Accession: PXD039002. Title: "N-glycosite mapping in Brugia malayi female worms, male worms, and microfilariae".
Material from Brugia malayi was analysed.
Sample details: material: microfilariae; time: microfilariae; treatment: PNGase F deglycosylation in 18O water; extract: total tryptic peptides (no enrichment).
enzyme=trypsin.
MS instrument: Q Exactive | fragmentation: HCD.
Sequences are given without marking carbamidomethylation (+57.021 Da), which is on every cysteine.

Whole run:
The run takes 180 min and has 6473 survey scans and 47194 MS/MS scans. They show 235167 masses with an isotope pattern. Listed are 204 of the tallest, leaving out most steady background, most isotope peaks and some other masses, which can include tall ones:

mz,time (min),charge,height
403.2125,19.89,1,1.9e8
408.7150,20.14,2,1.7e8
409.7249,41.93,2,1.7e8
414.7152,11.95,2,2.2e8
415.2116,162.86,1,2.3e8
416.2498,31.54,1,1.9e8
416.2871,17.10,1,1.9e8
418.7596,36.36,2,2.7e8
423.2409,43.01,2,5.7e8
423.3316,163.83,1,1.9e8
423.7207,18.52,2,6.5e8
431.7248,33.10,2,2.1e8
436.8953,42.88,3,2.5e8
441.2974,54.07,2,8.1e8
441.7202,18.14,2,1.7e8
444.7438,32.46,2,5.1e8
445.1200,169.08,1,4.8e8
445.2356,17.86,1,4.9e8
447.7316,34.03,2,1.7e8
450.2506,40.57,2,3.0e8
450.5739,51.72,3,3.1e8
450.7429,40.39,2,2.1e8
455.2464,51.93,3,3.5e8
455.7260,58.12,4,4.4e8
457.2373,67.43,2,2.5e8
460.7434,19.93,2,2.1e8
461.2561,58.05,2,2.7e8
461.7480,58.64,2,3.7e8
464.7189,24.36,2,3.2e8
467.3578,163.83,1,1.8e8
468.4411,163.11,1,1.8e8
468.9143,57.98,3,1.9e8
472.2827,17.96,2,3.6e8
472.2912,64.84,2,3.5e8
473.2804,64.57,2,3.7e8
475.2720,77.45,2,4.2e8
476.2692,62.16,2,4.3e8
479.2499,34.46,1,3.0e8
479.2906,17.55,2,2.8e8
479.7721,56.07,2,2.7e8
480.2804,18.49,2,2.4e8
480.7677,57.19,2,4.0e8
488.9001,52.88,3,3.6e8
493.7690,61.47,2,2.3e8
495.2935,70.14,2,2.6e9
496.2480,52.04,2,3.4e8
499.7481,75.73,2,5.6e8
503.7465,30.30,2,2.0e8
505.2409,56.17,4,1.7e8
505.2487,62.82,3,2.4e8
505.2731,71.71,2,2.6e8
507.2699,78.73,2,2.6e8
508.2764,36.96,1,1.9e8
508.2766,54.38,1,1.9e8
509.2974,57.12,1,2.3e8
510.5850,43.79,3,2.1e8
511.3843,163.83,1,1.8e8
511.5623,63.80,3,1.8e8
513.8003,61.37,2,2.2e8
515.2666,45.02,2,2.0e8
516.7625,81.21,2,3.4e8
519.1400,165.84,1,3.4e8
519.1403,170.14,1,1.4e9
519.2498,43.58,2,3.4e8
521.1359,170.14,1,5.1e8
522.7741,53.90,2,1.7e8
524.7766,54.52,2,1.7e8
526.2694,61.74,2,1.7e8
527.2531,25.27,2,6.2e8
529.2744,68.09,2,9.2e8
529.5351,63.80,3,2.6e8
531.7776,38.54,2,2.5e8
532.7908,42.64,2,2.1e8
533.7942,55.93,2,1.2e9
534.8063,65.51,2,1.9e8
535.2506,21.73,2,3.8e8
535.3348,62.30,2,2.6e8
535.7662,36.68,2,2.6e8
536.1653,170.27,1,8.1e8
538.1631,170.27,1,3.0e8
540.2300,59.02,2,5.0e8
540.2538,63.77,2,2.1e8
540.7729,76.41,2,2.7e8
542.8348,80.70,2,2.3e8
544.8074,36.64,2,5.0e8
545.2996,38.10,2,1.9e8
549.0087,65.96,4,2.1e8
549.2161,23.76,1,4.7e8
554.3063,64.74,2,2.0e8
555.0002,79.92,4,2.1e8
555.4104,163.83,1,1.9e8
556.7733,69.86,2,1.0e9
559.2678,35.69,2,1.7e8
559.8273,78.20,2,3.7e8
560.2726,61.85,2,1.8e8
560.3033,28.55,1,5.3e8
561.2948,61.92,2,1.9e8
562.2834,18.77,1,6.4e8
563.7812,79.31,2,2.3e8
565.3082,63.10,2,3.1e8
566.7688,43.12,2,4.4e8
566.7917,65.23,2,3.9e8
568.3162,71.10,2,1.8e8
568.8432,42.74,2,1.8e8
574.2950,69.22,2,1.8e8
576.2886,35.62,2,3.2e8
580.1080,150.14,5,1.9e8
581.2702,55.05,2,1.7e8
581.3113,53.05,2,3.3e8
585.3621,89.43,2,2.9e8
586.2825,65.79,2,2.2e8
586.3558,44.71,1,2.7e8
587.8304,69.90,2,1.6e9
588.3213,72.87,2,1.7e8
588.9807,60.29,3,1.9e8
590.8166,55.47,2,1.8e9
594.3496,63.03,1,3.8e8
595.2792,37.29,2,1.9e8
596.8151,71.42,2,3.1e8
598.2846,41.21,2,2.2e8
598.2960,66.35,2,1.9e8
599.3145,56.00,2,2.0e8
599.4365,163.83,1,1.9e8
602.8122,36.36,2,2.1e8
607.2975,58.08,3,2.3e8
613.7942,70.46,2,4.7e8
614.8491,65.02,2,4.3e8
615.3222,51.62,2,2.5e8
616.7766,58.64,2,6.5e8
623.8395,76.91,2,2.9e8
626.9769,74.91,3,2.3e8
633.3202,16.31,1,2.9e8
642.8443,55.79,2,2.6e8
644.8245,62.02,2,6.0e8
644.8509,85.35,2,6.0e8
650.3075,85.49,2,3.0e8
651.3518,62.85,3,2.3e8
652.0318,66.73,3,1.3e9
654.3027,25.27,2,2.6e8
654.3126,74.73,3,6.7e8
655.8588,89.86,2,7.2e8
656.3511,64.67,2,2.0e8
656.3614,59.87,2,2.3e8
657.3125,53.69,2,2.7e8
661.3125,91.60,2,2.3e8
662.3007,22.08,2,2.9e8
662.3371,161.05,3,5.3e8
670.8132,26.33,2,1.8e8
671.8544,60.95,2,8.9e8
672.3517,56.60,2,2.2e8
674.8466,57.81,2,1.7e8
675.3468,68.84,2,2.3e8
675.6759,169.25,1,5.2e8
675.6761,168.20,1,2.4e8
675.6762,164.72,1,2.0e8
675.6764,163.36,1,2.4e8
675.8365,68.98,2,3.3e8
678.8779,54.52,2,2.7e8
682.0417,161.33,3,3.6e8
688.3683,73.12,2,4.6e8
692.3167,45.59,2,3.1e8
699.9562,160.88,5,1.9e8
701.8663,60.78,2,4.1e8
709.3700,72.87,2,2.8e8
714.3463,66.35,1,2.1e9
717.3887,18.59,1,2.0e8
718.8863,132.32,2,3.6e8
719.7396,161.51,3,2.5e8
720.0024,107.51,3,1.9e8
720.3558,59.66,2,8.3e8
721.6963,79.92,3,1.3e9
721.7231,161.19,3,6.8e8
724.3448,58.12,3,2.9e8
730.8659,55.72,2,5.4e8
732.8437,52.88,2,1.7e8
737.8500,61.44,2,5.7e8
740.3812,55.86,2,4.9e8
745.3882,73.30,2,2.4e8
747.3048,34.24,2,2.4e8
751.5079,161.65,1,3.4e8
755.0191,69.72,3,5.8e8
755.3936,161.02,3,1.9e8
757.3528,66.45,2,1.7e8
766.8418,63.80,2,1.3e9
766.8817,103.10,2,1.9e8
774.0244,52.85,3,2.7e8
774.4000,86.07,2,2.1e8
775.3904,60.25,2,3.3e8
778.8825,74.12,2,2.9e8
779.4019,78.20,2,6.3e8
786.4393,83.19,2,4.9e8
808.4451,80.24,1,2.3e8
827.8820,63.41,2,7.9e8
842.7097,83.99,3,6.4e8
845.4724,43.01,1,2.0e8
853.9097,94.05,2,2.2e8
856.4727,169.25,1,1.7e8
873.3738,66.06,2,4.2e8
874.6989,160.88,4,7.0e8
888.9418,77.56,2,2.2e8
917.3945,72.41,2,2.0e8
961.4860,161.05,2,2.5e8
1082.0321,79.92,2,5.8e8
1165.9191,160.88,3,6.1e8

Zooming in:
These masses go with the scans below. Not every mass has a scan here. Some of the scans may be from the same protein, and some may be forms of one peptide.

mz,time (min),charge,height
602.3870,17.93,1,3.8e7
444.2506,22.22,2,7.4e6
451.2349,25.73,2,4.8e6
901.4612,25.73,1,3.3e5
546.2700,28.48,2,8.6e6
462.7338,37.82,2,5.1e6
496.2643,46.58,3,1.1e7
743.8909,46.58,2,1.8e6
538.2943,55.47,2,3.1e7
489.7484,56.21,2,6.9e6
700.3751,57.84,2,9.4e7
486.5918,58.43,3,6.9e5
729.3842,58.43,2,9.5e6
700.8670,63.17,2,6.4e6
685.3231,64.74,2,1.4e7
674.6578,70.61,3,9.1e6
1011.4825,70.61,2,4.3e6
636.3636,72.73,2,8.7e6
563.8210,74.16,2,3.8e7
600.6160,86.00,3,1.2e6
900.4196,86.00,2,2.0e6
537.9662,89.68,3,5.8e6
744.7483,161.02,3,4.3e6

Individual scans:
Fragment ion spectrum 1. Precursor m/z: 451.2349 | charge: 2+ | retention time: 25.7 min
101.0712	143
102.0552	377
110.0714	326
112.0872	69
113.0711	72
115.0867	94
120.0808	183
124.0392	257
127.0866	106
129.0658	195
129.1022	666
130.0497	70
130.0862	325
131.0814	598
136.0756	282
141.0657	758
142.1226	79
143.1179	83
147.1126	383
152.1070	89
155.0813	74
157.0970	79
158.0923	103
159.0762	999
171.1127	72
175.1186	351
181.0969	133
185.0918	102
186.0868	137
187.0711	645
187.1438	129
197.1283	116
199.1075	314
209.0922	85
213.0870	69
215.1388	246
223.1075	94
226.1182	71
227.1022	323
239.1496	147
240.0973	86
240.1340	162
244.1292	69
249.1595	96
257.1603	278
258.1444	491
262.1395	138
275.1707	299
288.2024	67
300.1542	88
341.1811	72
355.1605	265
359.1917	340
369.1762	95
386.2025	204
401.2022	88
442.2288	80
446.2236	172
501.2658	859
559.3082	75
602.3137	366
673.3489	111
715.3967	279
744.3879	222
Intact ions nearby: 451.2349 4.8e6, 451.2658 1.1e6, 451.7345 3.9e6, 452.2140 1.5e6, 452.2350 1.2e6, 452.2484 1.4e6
Proposed peptide: GELTPEQK
ID confidence: 99%
Assignments:
- 147.1126: y1
- 275.1707: y2
- 501.2658: y4
- 602.3137: y5
- 715.3967: y6
- 187.0711: b2
- 300.1542: b3
- 401.2022: b4
- 129.1022: y1-H2O
- 130.0862: y1-NH3
- 257.1603: y2-H2O
- 258.1444: y2-NH3
- 386.2025: y3-H2O
- 159.0762: a2
- 442.2288: parent-H2O^2
- 355.1605: internal PEQ
- 101.0712: Q immonium
- 102.0552: E immonium

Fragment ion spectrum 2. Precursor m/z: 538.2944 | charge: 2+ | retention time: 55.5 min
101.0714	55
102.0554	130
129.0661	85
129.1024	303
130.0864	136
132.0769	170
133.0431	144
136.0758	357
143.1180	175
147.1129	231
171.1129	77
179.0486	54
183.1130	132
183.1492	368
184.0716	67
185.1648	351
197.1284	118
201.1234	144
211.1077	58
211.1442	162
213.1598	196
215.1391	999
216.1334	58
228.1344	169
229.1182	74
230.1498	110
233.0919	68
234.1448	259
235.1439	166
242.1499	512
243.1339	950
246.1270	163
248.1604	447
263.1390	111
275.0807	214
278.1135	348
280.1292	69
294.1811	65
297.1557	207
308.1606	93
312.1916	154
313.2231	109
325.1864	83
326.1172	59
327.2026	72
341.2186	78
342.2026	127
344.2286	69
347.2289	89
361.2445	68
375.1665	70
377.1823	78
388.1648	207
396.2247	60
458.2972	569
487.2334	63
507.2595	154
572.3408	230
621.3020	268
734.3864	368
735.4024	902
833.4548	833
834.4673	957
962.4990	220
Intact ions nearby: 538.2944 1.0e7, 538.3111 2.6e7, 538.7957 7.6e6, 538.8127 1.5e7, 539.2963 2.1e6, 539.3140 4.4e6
Proposed peptide: IEVLNCISK
ID confidence: 99%
Assignments:
- 147.1129: y1
- 234.1448: y2
- 347.2289: y3
- 507.2595: y4
- 621.3020: y5
- 734.3864: y6
- 833.4548: y7
- 962.4990: y8
- 243.1339: b2
- 342.2026: b3
- 129.1024: y1-H2O
- 130.0864: y1-NH3
- 216.1334: y2-H2O
- 215.1391: a2
- 327.2026: internal VLN
- 388.1648: internal LNC
- 487.2334: internal VLNC
- 102.0554: E immonium
- 133.0431: C(cam) immonium
Another precursor seems to contribute: AGIVYNPITK, 2+, precursor 538.31. Ions: b2 129.0661, b3 242.1499, y2 248.1604, b4 341.2186, y3 361.2445, y4 458.2972, y5 572.3408, y6 735.4024, y7 834.4673

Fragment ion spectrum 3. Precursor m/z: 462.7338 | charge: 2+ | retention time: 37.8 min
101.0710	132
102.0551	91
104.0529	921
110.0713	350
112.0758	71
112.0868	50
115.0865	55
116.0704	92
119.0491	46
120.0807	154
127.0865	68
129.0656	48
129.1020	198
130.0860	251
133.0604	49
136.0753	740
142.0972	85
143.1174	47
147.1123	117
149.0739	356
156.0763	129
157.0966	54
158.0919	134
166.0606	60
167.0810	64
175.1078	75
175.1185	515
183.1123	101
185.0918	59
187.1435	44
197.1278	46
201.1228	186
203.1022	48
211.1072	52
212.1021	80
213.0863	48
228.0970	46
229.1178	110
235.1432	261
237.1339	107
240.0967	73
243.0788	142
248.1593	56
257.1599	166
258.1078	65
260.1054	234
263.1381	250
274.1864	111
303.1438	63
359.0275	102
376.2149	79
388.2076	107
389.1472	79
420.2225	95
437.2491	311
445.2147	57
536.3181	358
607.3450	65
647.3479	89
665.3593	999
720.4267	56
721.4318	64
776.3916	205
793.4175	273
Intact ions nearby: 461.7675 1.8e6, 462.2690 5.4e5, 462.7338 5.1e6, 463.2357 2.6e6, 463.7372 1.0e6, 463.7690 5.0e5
Proposed peptide: MQEVYVR
ID confidence: 99%
Assignments:
- 175.1185: y1
- 274.1864: y2
- 437.2491: y3
- 536.3181: y4
- 665.3593: y5
- 793.4175: y6
- 260.1054: b2
- 389.1472: b3
- 158.0919: y1-NH3
- 257.1599: y2-NH3
- 420.2225: y3-NH3
- 647.3479: y5-H2O
- 776.3916: y6-NH3
- 388.2076: y6-H2O^2
- 243.0788: b2-NH3
- 201.1228: internal EV-CO
- 211.1072: internal EV-H2O
- 229.1178: internal EV
- 235.1432: internal VY-CO
- 240.0967: internal QE-H2O
- 258.1078: internal QE
- 263.1381: internal VY
- 101.0710: Q immonium
- 102.0551: E immonium
- 104.0529: M immonium
- 112.0868: R-NH3 immonium
- 136.0753: Y immonium

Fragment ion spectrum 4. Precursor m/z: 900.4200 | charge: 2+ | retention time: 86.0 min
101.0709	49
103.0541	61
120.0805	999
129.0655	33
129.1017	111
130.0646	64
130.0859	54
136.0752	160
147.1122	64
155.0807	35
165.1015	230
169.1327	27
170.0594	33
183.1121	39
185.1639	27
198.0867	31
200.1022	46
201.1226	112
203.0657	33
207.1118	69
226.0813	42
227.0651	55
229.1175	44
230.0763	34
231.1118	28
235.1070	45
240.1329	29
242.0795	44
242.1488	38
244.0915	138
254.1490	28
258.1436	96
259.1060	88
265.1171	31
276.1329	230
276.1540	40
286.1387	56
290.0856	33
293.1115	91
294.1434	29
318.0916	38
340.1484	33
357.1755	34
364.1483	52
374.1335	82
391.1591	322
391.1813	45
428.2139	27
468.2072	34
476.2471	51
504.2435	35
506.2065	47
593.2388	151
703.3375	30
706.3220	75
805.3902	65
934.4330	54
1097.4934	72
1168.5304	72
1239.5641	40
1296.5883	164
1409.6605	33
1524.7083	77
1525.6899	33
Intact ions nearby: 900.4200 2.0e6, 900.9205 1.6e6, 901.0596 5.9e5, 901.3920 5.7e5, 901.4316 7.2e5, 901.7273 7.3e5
Proposed peptide: FQDIGAAYEVLSDDEK
ID confidence: 99%
Assignments:
- 147.1122: y1
- 276.1540: y2
- 391.1813: y3
- 506.2065: y4
- 593.2388: y5
- 706.3220: y6
- 805.3902: y7
- 934.4330: y8
- 1097.4934: y9
- 1168.5304: y10
- 1239.5641: y11
- 1296.5883: y12
- 276.1329: b2
- 391.1591: b3
- 504.2435: b4
- 703.3375: b7
- 1409.6605: b13
- 129.1017: y1-H2O
- 130.0859: y1-NH3
- 258.1436: y2-H2O
- 259.1060: b2-NH3
- 374.1335: b3-NH3
- 476.2471: a4
- 129.0655: internal GA
- 183.1121: internal LS-H2O
- 200.1022: internal GAA
- 201.1226: internal LS
- 203.0657: internal SD
- 207.1118: internal AY-CO
- 229.1175: internal DI
- 235.1070: internal AY
- 242.1488: internal IGA
- 244.0915: internal QD
- 265.1171: internal YE-CO
- 286.1387: internal DIG
- 293.1115: internal YE
- 318.0916: internal SDD
- 357.1755: internal QDI
- 364.1483: internal AYE
- 101.0709: Q immonium
- 120.0805: F immonium
- 136.0752: Y immonium

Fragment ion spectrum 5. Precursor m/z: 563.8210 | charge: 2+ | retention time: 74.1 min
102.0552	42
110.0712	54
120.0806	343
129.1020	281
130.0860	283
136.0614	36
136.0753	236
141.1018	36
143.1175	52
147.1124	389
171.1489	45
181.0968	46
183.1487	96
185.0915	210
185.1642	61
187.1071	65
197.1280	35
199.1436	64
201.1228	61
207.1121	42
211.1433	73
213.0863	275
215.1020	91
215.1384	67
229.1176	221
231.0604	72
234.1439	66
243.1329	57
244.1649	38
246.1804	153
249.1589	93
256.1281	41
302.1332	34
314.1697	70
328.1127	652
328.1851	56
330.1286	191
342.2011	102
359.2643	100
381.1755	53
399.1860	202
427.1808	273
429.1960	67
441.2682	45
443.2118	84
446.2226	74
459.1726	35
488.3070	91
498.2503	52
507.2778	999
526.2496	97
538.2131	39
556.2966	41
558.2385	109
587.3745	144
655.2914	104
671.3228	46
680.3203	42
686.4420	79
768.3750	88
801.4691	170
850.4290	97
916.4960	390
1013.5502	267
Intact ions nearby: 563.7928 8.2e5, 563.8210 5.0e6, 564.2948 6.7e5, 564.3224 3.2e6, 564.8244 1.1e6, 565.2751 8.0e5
Proposed peptide: IPDDVVELVK
ID confidence: 99%
Assignments:
- 147.1124: y1
- 246.1804: y2
- 359.2643: y3
- 488.3070: y4
- 587.3745: y5
- 686.4420: y6
- 801.4691: y7
- 916.4960: y8
- 1013.5502: y9
- 507.2778: y9^2
- 211.1433: b2
- 768.3750: b7
- 129.1020: y1-H2O
- 130.0860: y1-NH3
- 183.1487: a2
- 314.1697: internal DVV
- 328.1127: internal PDD
- 328.1851: internal VVE
- 330.1286: internal DDV
- 342.2011: internal VEL
- 427.1808: internal PDDV
- 429.1960: internal DDVV
- 441.2682: internal VVEL
- 443.2118: internal DVVE
- 526.2496: internal PDDVV
- 655.2914: internal PDDVVE
- 102.0552: E immonium

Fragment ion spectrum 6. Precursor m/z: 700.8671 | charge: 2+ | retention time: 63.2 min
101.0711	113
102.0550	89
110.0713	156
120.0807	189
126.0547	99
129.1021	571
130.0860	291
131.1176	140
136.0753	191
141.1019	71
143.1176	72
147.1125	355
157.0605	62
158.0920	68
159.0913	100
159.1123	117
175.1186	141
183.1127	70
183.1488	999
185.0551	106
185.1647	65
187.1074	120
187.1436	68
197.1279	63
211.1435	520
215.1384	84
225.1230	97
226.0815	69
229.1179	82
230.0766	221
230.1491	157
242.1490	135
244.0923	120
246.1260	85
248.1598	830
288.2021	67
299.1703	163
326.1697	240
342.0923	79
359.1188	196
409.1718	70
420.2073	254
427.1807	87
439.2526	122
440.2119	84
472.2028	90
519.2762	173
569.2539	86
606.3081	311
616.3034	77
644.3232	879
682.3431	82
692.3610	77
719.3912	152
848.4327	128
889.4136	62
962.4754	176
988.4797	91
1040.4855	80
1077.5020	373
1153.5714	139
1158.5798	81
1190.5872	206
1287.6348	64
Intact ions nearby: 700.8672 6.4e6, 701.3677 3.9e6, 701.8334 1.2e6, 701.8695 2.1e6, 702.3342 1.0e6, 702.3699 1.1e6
Proposed peptide: IPLN(deam)NEISVGDTK
ID confidence: 99%
Assignments:
- 147.1125: y1
- 248.1598: y2
- 420.2073: y4
- 519.2762: y5
- 606.3081: y6
- 719.3912: y7
- 848.4327: y8
- 962.4754: y9
- 1077.5020: y10
- 1190.5872: y11
- 1287.6348: y12
- 644.3232: y12^2
- 211.1435: b2
- 439.2526: b4
- 682.3431: b6
- 1153.5714: b11
- 129.1021: y1-H2O
- 130.0860: y1-NH3
- 230.1491: y2-H2O
- 183.1488: a2
- 159.1123: internal SV-CO
- 187.1074: internal SV
- 226.0815: internal NE-H2O
- 229.1179: internal LN(deam)
- 230.0766: internal N(deam)N
- 244.0923: internal NE
- 326.1697: internal PLN(deam)
- 359.1188: internal N(deam)NE
- 440.2119: internal PLN(deam)N
- 472.2028: internal LN(deam)NE
- 569.2539: internal PLN(deam)NE
- 102.0550: E immonium

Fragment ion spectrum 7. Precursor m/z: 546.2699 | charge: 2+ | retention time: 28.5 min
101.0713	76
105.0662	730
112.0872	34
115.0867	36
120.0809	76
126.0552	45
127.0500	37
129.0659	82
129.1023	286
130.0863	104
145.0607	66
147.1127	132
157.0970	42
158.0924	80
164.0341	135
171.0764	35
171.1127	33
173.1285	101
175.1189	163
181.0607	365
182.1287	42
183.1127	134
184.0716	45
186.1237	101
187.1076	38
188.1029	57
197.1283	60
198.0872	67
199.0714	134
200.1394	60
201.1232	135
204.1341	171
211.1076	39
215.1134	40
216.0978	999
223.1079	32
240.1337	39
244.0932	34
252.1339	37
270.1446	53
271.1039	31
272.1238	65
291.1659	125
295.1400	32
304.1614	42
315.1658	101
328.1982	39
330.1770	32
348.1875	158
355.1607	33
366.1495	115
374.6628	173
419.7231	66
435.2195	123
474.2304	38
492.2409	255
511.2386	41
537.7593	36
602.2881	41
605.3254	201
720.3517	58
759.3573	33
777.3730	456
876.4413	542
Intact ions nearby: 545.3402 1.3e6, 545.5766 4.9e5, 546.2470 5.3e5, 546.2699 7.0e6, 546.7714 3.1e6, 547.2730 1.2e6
Proposed peptide: SQVGDLGSGSGK
ID confidence: 99%
Assignments:
- 147.1127: y1
- 204.1341: y2
- 291.1659: y3
- 348.1875: y4
- 435.2195: y5
- 492.2409: y6
- 605.3254: y7
- 720.3517: y8
- 777.3730: y9
- 876.4413: y10
- 216.0978: b2
- 315.1658: b3
- 129.1023: y1-H2O
- 130.0863: y1-NH3
- 186.1237: y2-H2O
- 187.1076: y2-NH3
- 330.1770: y4-H2O
- 474.2304: y6-H2O
- 759.3573: y9-H2O
- 198.0872: b2-H2O
- 199.0714: b2-NH3
- 355.1607: b4-NH3
- 188.1029: a2
- 537.7593: parent-NH3^2
- 127.0500: internal GS-H2O
- 145.0607: internal GS
- 157.0970: internal VG
- 171.1127: internal LG
- 272.1238: internal VGD
- 101.0713: Q immonium

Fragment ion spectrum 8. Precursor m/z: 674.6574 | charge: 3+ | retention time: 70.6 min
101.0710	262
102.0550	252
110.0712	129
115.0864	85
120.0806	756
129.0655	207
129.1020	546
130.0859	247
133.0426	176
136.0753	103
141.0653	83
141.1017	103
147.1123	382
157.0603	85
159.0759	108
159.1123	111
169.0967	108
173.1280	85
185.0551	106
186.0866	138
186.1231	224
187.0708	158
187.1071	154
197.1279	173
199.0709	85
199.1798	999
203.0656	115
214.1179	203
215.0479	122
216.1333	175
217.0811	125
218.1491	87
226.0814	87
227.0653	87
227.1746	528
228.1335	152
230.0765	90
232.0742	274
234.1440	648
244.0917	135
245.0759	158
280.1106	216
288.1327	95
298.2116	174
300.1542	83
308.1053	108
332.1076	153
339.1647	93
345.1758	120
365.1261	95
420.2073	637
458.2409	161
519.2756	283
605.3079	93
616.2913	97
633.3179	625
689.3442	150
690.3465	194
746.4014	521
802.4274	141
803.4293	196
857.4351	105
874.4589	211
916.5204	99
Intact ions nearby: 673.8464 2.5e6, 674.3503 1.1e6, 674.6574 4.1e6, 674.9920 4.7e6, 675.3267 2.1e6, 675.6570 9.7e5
Proposed peptide: LIACFGQDNEQINVGESK
ID confidence: 99%
Assignments:
- 147.1123: y1
- 234.1440: y2
- 420.2073: y4
- 519.2756: y5
- 633.3179: y6
- 746.4014: y7
- 874.4589: y8
- 227.1746: b2
- 298.2116: b3
- 458.2409: b4
- 605.3079: b5
- 129.1020: y1-H2O
- 130.0859: y1-NH3
- 216.1333: y2-H2O
- 345.1758: y3-H2O
- 616.2913: y6-NH3
- 857.4351: y8-NH3
- 199.1798: a2
- 159.0759: internal GE-CO
- 186.0866: internal GQ
- 186.1231: internal NV-CO
- 187.0708: internal GE
- 199.0709: internal ES-H2O
- 214.1179: internal NV
- 217.0811: internal ES
- 228.1335: internal IN
- 230.0765: internal DN
- 232.0742: internal AC
- 244.0917: internal QD
- 280.1106: internal CF-CO
- 308.1053: internal CF
- 365.1261: internal CFG
- 101.0710: Q immonium
- 102.0550: E immonium
- 120.0806: F immonium
- 133.0426: C(cam) immonium

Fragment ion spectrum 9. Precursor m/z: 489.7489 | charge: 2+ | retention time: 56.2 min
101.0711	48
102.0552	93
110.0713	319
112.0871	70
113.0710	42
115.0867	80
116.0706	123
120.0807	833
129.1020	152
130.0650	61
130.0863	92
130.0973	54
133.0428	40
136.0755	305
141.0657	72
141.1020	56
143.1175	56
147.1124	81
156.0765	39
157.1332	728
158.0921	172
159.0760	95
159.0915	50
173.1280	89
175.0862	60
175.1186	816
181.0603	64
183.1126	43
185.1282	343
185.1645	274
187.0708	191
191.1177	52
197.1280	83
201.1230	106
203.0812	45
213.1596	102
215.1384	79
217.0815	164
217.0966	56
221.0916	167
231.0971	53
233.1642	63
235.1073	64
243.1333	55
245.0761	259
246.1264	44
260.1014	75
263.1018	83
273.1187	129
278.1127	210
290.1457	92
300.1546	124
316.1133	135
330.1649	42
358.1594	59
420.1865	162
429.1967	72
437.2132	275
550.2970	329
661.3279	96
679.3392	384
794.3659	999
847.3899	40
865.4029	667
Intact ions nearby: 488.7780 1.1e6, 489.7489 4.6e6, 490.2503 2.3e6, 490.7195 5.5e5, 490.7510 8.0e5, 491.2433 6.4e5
Proposed peptide: IADEIFDR
ID confidence: 99%
Assignments:
- 175.1186: y1
- 290.1457: y2
- 437.2132: y3
- 550.2970: y4
- 679.3392: y5
- 794.3659: y6
- 865.4029: y7
- 185.1282: b2
- 300.1546: b3
- 429.1967: b4
- 158.0921: y1-NH3
- 273.1187: y2-NH3
- 420.1865: y3-NH3
- 661.3279: y5-H2O
- 847.3899: y7-H2O
- 157.1332: a2
- 159.0760: internal AD-CO
- 187.0708: internal AD
- 215.1384: internal EI-CO
- 217.0815: internal DE-CO
- 235.1073: internal FD-CO
- 243.1333: internal EI
- 245.0761: internal DE
- 263.1018: internal FD
- 316.1133: internal ADE
- 358.1594: internal DEI
- 102.0552: E immonium
- 112.0871: R-NH3 immonium
- 120.0807: F immonium

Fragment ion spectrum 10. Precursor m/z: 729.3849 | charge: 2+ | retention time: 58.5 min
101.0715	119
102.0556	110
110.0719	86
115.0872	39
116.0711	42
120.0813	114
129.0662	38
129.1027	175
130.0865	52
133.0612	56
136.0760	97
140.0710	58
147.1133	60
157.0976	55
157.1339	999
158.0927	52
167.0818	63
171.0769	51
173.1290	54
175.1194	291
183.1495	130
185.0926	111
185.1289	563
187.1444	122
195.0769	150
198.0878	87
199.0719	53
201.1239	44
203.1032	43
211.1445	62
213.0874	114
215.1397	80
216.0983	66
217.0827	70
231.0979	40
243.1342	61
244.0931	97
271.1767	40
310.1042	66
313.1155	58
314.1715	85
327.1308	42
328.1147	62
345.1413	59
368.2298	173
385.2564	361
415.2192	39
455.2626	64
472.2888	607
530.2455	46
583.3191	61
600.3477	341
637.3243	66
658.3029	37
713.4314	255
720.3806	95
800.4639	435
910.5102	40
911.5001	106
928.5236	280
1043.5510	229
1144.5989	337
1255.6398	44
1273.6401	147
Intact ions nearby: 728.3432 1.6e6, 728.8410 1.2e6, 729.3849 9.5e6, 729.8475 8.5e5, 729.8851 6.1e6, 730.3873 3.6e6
Proposed peptide: ALETDQSLQSPLR
ID confidence: 99%
Assignments:
- 175.1194: y1
- 385.2564: y3
- 472.2888: y4
- 600.3477: y5
- 713.4314: y6
- 800.4639: y7
- 928.5236: y8
- 1043.5510: y9
- 1144.5989: y10
- 1273.6401: y11
- 637.3243: y11^2
- 185.1289: b2
- 314.1715: b3
- 415.2192: b4
- 530.2455: b5
- 658.3029: b6
- 158.0927: y1-NH3
- 271.1767: y2-NH3
- 368.2298: y3-NH3
- 455.2626: y4-NH3
- 583.3191: y5-NH3
- 910.5102: y8-H2O
- 911.5001: y8-NH3
- 1255.6398: y11-H2O
- 157.1339: a2
- 720.3806: parent-H2O^2
- 157.0976: internal SP-CO
- 167.0818: internal SP-H2O
- 173.1290: internal SL-CO
- 183.1495: internal PL-CO
- 185.0926: internal SP
- 198.0878: internal QS-H2O
- 199.0719: internal TD-H2O
- 201.1239: internal SL
- 203.1032: internal ET-CO
- 211.1445: internal PL
- 213.0874: internal ET-H2O
- 215.1397: internal LE-CO
- 216.0983: internal QS
- 217.0827: internal TD
- 231.0979: internal ET
- 243.1342: internal LE
- 244.0931: internal DQ
- 327.1308: internal TDQ-H2O
- 345.1413: internal TDQ
- 101.0715: Q immonium
- 102.0556: E immonium

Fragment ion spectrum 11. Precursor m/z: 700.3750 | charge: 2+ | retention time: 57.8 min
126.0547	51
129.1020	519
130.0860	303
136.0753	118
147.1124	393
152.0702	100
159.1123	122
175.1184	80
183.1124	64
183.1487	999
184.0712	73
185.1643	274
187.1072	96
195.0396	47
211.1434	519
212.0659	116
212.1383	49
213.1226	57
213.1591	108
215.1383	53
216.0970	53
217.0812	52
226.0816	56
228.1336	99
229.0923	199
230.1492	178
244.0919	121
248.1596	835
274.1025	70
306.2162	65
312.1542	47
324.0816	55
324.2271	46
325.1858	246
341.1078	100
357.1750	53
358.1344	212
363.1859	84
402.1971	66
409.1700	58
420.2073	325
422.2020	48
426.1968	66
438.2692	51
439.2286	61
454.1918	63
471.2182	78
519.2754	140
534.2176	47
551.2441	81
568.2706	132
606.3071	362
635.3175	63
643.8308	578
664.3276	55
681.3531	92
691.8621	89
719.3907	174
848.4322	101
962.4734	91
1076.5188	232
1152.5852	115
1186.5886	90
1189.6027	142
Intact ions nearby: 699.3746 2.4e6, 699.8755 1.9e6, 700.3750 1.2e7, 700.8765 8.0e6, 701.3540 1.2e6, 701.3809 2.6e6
Relative to scan 6, this peptide measures about 0.98 Da lighter. Recurring here: that scan's y1, y2, y4, y5, y6, y7, y8 and y9. Shifted by that mass: that scan's b4 to 438.2692, b6 to 681.3531, b11 to 1152.5852, y10 to 1076.5188, y11 to 1189.6027.
Proposed peptide: IPLNNEISVGDTK
ID confidence: 99%
Assignments:
- 147.1124: y1
- 248.1596: y2
- 363.1859: y3
- 420.2073: y4
- 519.2754: y5
- 606.3071: y6
- 719.3907: y7
- 848.4322: y8
- 962.4734: y9
- 1076.5188: y10
- 1189.6027: y11
- 643.8308: y12^2
- 211.1434: b2
- 324.2271: b3
- 438.2692: b4
- 681.3531: b6
- 1152.5852: b11
- 129.1020: y1-H2O
- 130.0860: y1-NH3
- 230.1492: y2-H2O
- 402.1971: y4-H2O
- 635.3175: y12-NH3^2
- 306.2162: b3-H2O
- 664.3276: b6-NH3
- 183.1487: a2
- 691.8621: parent-NH3^2
- 159.1123: internal SV-CO
- 187.1072: internal SV
- 216.0970: internal NE-CO
- 217.0812: internal DT
- 226.0816: internal NE-H2O
- 228.1336: internal LN
- 229.0923: internal NN
- 244.0919: internal NE
- 274.1025: internal GDT
- 325.1858: internal PLN
- 357.1750: internal NEI
- 358.1344: internal NNE
- 439.2286: internal PLNN
- 471.2182: internal LNNE
- 568.2706: internal PLNNE

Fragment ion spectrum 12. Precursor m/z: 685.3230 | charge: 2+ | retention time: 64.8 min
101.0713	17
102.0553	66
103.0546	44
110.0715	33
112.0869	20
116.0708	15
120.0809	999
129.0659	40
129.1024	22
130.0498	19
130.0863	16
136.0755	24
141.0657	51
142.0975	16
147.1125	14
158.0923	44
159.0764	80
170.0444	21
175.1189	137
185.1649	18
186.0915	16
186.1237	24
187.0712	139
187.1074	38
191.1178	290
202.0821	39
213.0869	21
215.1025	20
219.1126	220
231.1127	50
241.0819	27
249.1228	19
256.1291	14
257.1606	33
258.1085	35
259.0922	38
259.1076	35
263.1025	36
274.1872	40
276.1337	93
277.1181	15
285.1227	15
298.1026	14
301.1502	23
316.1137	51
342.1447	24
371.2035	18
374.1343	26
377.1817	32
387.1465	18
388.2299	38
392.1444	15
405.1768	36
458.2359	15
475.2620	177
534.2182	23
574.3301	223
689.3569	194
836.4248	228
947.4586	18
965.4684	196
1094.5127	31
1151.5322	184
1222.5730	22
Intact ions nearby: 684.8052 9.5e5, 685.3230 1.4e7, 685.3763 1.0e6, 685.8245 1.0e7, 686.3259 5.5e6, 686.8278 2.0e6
Proposed peptide: FAGEEFDVSNVR
ID confidence: 99%
Assignments:
- 175.1189: y1
- 274.1872: y2
- 388.2299: y3
- 475.2620: y4
- 574.3301: y5
- 689.3569: y6
- 836.4248: y7
- 965.4684: y8
- 1094.5127: y9
- 1151.5322: y10
- 1222.5730: y11
- 219.1126: b2
- 276.1337: b3
- 405.1768: b4
- 534.2182: b5
- 158.0923: y1-NH3
- 257.1606: y2-NH3
- 371.2035: y3-NH3
- 458.2359: y4-NH3
- 947.4586: y8-H2O
- 191.1178: a2
- 377.1817: a4
- 101.0713: internal AG-CO
- 129.0659: internal AG
- 159.0764: internal GE-CO
- 187.0712: internal GE
- 187.1074: internal VS
- 202.0821: internal SN
- 215.1025: internal DV
- 241.0819: internal EE-H2O
- 249.1228: internal EF-CO
- 258.1085: internal AGE
- 259.0922: internal EE
- 259.1076: internal EF-H2O
- 263.1025: internal FD
- 277.1181: internal EF
- 298.1026: internal GEE-H2O
- 301.1502: internal VSN
- 316.1137: internal GEE
- 374.1343: internal EFD-H2O
- 392.1444: internal EFD
- 102.0553: E immonium
- 112.0869: R-NH3 immonium
- 120.0809: F immonium

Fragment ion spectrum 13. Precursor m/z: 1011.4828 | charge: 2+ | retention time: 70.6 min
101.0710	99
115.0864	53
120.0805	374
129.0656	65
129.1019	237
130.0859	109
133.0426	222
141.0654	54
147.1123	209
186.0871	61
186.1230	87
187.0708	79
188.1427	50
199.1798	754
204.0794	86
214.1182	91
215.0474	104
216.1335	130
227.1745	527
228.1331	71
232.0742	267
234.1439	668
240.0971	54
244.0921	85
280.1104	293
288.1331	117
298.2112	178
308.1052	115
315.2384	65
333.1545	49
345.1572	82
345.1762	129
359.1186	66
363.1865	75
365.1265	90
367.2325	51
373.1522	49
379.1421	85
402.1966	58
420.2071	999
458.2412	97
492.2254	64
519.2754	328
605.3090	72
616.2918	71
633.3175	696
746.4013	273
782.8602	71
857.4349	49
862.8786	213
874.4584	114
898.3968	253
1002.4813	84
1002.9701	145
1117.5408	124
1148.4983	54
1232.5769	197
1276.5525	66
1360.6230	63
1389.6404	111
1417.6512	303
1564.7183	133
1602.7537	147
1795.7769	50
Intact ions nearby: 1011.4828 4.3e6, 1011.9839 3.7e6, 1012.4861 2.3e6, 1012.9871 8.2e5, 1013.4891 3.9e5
The same neutral mass as scan 8, at another charge and at about the same time. The peaks in common include that scan's b5, y1, y2, y4, y5, y6, y7 and y8.
Proposed peptide: LIACFGQDNEQINVGESK
ID confidence: 99%
Assignments:
- 147.1123: y1
- 234.1439: y2
- 363.1865: y3
- 420.2071: y4
- 519.2754: y5
- 633.3175: y6
- 746.4013: y7
- 874.4584: y8
- 1117.5408: y10
- 1232.5769: y11
- 1360.6230: y12
- 1417.6512: y13
- 1564.7183: y14
- 782.8602: y14^2
- 862.8786: y15^2
- 1795.7769: y16
- 898.3968: y16^2
- 227.1745: b2
- 298.2112: b3
- 458.2412: b4
- 605.3090: b5
- 1148.4983: b10
- 1276.5525: b11
- 1389.6404: b12
- 1602.7537: b14
- 129.1019: y1-H2O
- 130.0859: y1-NH3
- 216.1335: y2-H2O
- 345.1762: y3-H2O
- 402.1966: y4-H2O
- 616.2918: y6-NH3
- 857.4349: y8-NH3
- 199.1798: a2
- 1002.4813: parent-H2O^2
- 1002.9701: parent-NH3^2
- 186.0871: internal GQ
- 186.1230: internal NV-CO
- 187.0708: internal GE
- 204.0794: internal AC-CO
- 214.1182: internal NV
- 228.1331: internal IN
- 232.0742: internal AC
- 244.0921: internal QD
- 280.1104: internal CF-CO
- 308.1052: internal CF
- 333.1545: internal FGQ
- 345.1572: internal IAC
- 359.1186: internal DNE
- 365.1265: internal CFG
- 379.1421: internal ACF
- 492.2254: internal IACF
- 101.0710: Q immonium
- 120.0805: F immonium
- 133.0426: C(cam) immonium

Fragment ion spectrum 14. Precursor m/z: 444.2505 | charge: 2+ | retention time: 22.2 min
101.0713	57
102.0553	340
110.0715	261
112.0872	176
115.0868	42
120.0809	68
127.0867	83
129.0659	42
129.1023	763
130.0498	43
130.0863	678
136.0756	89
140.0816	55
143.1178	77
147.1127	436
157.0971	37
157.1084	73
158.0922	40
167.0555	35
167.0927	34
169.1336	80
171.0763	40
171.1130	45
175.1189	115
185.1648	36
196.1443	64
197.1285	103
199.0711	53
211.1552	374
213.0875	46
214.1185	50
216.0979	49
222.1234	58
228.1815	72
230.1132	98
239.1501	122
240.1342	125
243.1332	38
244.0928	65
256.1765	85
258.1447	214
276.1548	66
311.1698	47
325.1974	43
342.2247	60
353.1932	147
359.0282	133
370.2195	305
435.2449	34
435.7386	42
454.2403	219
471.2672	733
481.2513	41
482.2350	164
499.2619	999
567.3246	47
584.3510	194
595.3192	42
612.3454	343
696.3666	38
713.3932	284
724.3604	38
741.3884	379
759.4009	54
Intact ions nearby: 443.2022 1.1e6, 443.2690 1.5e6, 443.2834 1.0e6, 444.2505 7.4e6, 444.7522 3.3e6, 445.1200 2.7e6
Proposed peptide: RVNELEK
ID confidence: 90%
Assignments:
- 147.1127: y1
- 276.1548: y2
- 256.1765: b2
- 370.2195: b3
- 499.2619: b4
- 612.3454: b5
- 741.3884: b6
- 129.1023: y1-H2O
- 130.0863: y1-NH3
- 258.1447: y2-H2O
- 239.1501: b2-NH3
- 353.1932: b3-NH3
- 481.2513: b4-H2O
- 482.2350: b4-NH3
- 595.3192: b5-NH3
- 724.3604: b6-NH3
- 228.1815: a2
- 342.2247: a3
- 471.2672: a4
- 584.3510: a5
- 713.3932: a6
- 435.2449: parent-H2O^2
- 435.7386: parent-NH3^2
- 214.1185: internal VN
- 216.0979: internal NE-CO
- 243.1332: internal EL
- 244.0928: internal NE
- 102.0553: E immonium
- 112.0872: R-NH3 immonium

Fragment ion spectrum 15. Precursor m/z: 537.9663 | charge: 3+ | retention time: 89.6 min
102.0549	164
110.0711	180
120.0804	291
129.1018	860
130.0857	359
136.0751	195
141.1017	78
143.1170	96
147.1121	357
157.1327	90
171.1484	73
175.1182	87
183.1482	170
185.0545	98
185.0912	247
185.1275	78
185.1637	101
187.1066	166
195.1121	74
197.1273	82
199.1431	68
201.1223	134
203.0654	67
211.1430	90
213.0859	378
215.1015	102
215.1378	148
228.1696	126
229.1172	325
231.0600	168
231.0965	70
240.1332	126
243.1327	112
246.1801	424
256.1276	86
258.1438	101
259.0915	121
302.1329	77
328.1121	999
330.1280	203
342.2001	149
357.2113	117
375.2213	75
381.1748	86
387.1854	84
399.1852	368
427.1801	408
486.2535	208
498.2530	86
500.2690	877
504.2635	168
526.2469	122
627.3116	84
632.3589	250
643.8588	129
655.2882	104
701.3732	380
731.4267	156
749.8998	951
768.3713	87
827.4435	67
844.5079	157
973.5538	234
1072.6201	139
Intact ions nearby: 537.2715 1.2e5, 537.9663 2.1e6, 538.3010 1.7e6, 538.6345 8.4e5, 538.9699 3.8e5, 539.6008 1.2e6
Relative to scan 5, the neutral mass is about 485.25 Da heavier. Recurring here: scan 5's b2, b7, y1 and y2. Moved by the same mass, divided by the ion's charge: that scan's y3 to 844.5079 (y7 here), y4 to 973.5538 (y8 here), y5 to 1072.6201 (y9 here), y9^2 to 749.8998 (y13^2 here).
Proposed peptide: IPDDVVELVKEEVK
ID confidence: 99%
Assignments:
- 147.1121: y1
- 246.1801: y2
- 375.2213: y3
- 504.2635: y4
- 632.3589: y5
- 731.4267: y6
- 844.5079: y7
- 973.5538: y8
- 1072.6201: y9
- 643.8588: y11^2
- 701.3732: y12^2
- 749.8998: y13^2
- 500.2690: y13^3
- 211.1430: b2
- 768.3713: b7
- 129.1018: y1-H2O
- 130.0857: y1-NH3
- 228.1696: y2-H2O
- 357.2113: y3-H2O
- 486.2535: y4-H2O
- 183.1482: a2
- 328.1121: internal PDD
- 330.1280: internal DDV
- 342.2001: internal VEL
- 387.1854: internal KEE
- 427.1801: internal PDDV
- 526.2469: internal PDDVV
- 655.2882: internal PDDVVE
- 102.0549: E immonium

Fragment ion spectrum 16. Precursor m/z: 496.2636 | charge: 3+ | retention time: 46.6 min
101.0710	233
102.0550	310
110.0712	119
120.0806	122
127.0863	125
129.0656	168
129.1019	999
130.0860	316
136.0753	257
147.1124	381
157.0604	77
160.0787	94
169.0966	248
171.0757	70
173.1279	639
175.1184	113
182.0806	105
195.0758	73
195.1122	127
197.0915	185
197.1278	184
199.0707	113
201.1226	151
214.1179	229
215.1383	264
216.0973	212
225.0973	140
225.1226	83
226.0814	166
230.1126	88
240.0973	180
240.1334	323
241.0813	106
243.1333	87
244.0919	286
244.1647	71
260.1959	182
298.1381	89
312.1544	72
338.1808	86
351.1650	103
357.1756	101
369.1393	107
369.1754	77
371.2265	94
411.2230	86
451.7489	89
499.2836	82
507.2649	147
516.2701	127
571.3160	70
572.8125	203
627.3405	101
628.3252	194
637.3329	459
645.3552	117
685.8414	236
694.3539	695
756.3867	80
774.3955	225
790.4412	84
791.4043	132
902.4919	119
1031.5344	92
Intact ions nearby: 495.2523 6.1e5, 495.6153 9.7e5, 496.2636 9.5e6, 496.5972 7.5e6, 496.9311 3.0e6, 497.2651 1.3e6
Proposed peptide: VNELEKEEQQLK
ID confidence: 99%
Assignments:
- 147.1124: y1
- 260.1959: y2
- 645.3552: y5
- 774.3955: y6
- 902.4919: y7
- 451.7489: y7^2
- 1031.5344: y8
- 516.2701: y8^2
- 572.8125: y9^2
- 637.3329: y10^2
- 694.3539: y11^2
- 214.1179: b2
- 129.1019: y1-H2O
- 130.0860: y1-NH3
- 371.2265: y3-NH3
- 499.2836: y4-NH3
- 627.3405: y5-H2O
- 628.3252: y5-NH3
- 756.3867: y6-H2O
- 507.2649: y8-H2O^2
- 685.8414: y11-NH3^2
- 197.0915: b2-NH3
- 357.1756: internal NEL
- 101.0710: Q immonium
- 102.0550: E immonium

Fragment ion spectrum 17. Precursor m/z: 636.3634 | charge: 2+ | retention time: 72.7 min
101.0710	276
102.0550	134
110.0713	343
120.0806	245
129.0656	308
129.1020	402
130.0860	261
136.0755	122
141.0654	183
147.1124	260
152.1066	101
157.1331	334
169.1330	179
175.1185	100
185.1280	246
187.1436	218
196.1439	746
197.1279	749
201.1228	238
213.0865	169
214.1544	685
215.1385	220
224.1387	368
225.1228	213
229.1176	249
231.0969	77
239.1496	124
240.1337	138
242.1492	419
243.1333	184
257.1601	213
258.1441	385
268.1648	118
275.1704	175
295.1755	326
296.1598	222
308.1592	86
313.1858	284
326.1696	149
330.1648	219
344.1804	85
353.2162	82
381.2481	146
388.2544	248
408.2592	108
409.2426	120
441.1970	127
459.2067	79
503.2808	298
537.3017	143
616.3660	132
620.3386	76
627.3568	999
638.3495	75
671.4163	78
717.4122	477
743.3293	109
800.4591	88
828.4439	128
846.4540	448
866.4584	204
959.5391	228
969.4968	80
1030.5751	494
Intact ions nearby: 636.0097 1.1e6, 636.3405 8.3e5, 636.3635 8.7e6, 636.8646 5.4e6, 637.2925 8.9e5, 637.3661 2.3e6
Proposed peptide: QLALETIDLQK
ID confidence: 99%
Assignments:
- 147.1124: y1
- 275.1704: y2
- 388.2544: y3
- 503.2808: y4
- 616.3660: y5
- 717.4122: y6
- 846.4540: y7
- 959.5391: y8
- 1030.5751: y9
- 242.1492: b2
- 313.1858: b3
- 129.1020: y1-H2O
- 130.0860: y1-NH3
- 257.1601: y2-H2O
- 258.1441: y2-NH3
- 828.4439: y7-H2O
- 224.1387: b2-H2O
- 225.1228: b2-NH3
- 295.1755: b3-H2O
- 296.1598: b3-NH3
- 408.2592: b4-H2O
- 409.2426: b4-NH3
- 537.3017: b5-H2O
- 638.3495: b6-H2O
- 866.4584: b8-H2O
- 101.0710: a1
- 214.1544: a2
- 627.3568: parent-H2O^2
- 157.1331: internal LA-CO
- 185.1280: internal LA
- 187.1436: internal TI-CO
- 197.1279: internal TI-H2O
- 201.1228: internal ID-CO
- 213.0865: internal ET-H2O
- 215.1385: internal TI
- 229.1176: internal ID
- 231.0969: internal ET
- 243.1333: internal LE
- 326.1696: internal LET-H2O
- 330.1648: internal TID
- 344.1804: internal LET
- 459.2067: internal ETID
- 102.0550: E immonium

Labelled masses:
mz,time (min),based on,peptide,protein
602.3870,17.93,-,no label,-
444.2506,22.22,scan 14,RVNELEK,bma-mai-2
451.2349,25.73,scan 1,GELTPEQK,Bma-dnj-20
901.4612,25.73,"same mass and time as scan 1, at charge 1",GELTPEQK,Bma-dnj-20
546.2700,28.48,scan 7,SQVGDLGSGSGK,bma-mai-2
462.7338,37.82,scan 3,MQEVYVR,Bma-lsm-4
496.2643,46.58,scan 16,VNELEKEEQQLK,bma-mai-2
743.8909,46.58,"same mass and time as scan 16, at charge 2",VNELEKEEQQLK,bma-mai-2
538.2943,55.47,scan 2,IEVLNCISK,Major allergen (A0A4E9FMS9)
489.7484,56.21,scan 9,IADEIFDR,RNA polymerase II-associated factor 1 homolog (A0A7I4NLL7)
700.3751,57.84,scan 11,IPLNNEISVGDTK,Major allergen (A0A4E9FMS9)
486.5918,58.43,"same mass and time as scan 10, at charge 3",ALETDQSLQSPLR,RNA polymerase II-associated factor 1 homolog (A0A7I4NLL7)
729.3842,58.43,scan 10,ALETDQSLQSPLR,RNA polymerase II-associated factor 1 homolog (A0A7I4NLL7)
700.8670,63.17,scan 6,IPLN(deam)NEISVGDTK,Major allergen (A0A4E9FMS9)
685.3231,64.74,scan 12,FAGEEFDVSNVR,RNA polymerase II-associated factor 1 homolog (A0A7I4NLL7)
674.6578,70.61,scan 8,LIACFGQDNEQINVGESK,Major allergen (A0A4E9FMS9)
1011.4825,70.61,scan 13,LIACFGQDNEQINVGESK,Major allergen (A0A4E9FMS9)
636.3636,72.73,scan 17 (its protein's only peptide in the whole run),QLALETIDLQK,Bma-repo-1 (rests on one peptide)
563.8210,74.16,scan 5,IPDDVVELVK,Bma-lsm-4
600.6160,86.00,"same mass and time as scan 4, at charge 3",FQDIGAAYEVLSDDEK,Bma-dnj-20
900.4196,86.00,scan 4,FQDIGAAYEVLSDDEK,Bma-dnj-20
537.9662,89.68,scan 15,IPDDVVELVKEEVK,Bma-lsm-4
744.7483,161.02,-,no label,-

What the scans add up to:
- Scans 1 and 4: 2 peptides of DnaJ homolog dnj-20 (Bma-dnj-20, A0A4E9F807). These scans cover residues 66-81 and 326-333 of its 356 residues.
- Scans 2, 6, 8, 11 and 13: 3 peptides of Major allergen (Bm7385, A0A4E9FMS9). These scans cover residues 126-143, 209-217 and 222-234 of its 257 residues.
- Scans 3, 5 and 15: 3 peptides of U6 snRNA-associated Sm-like protein LSm4 (Bma-lsm-4, A0A0H5S241). These scans cover residues 57-63 and 72-85 of its 132 residues.
- Scans 7, 14 and 16: 3 peptides of ATPase inhibitor, mitochondrial (bma-mai-2, A0A0H5S4E0). These scans cover residues 22-33 and 106-118 of its 120 residues.
- Scans 9, 10 and 12: 3 peptides of RNA polymerase II-associated factor 1 homolog (Bm4046, A0A7I4NLL7). These scans cover residues 17-28, 79-86 and 567-579 of its 716 residues.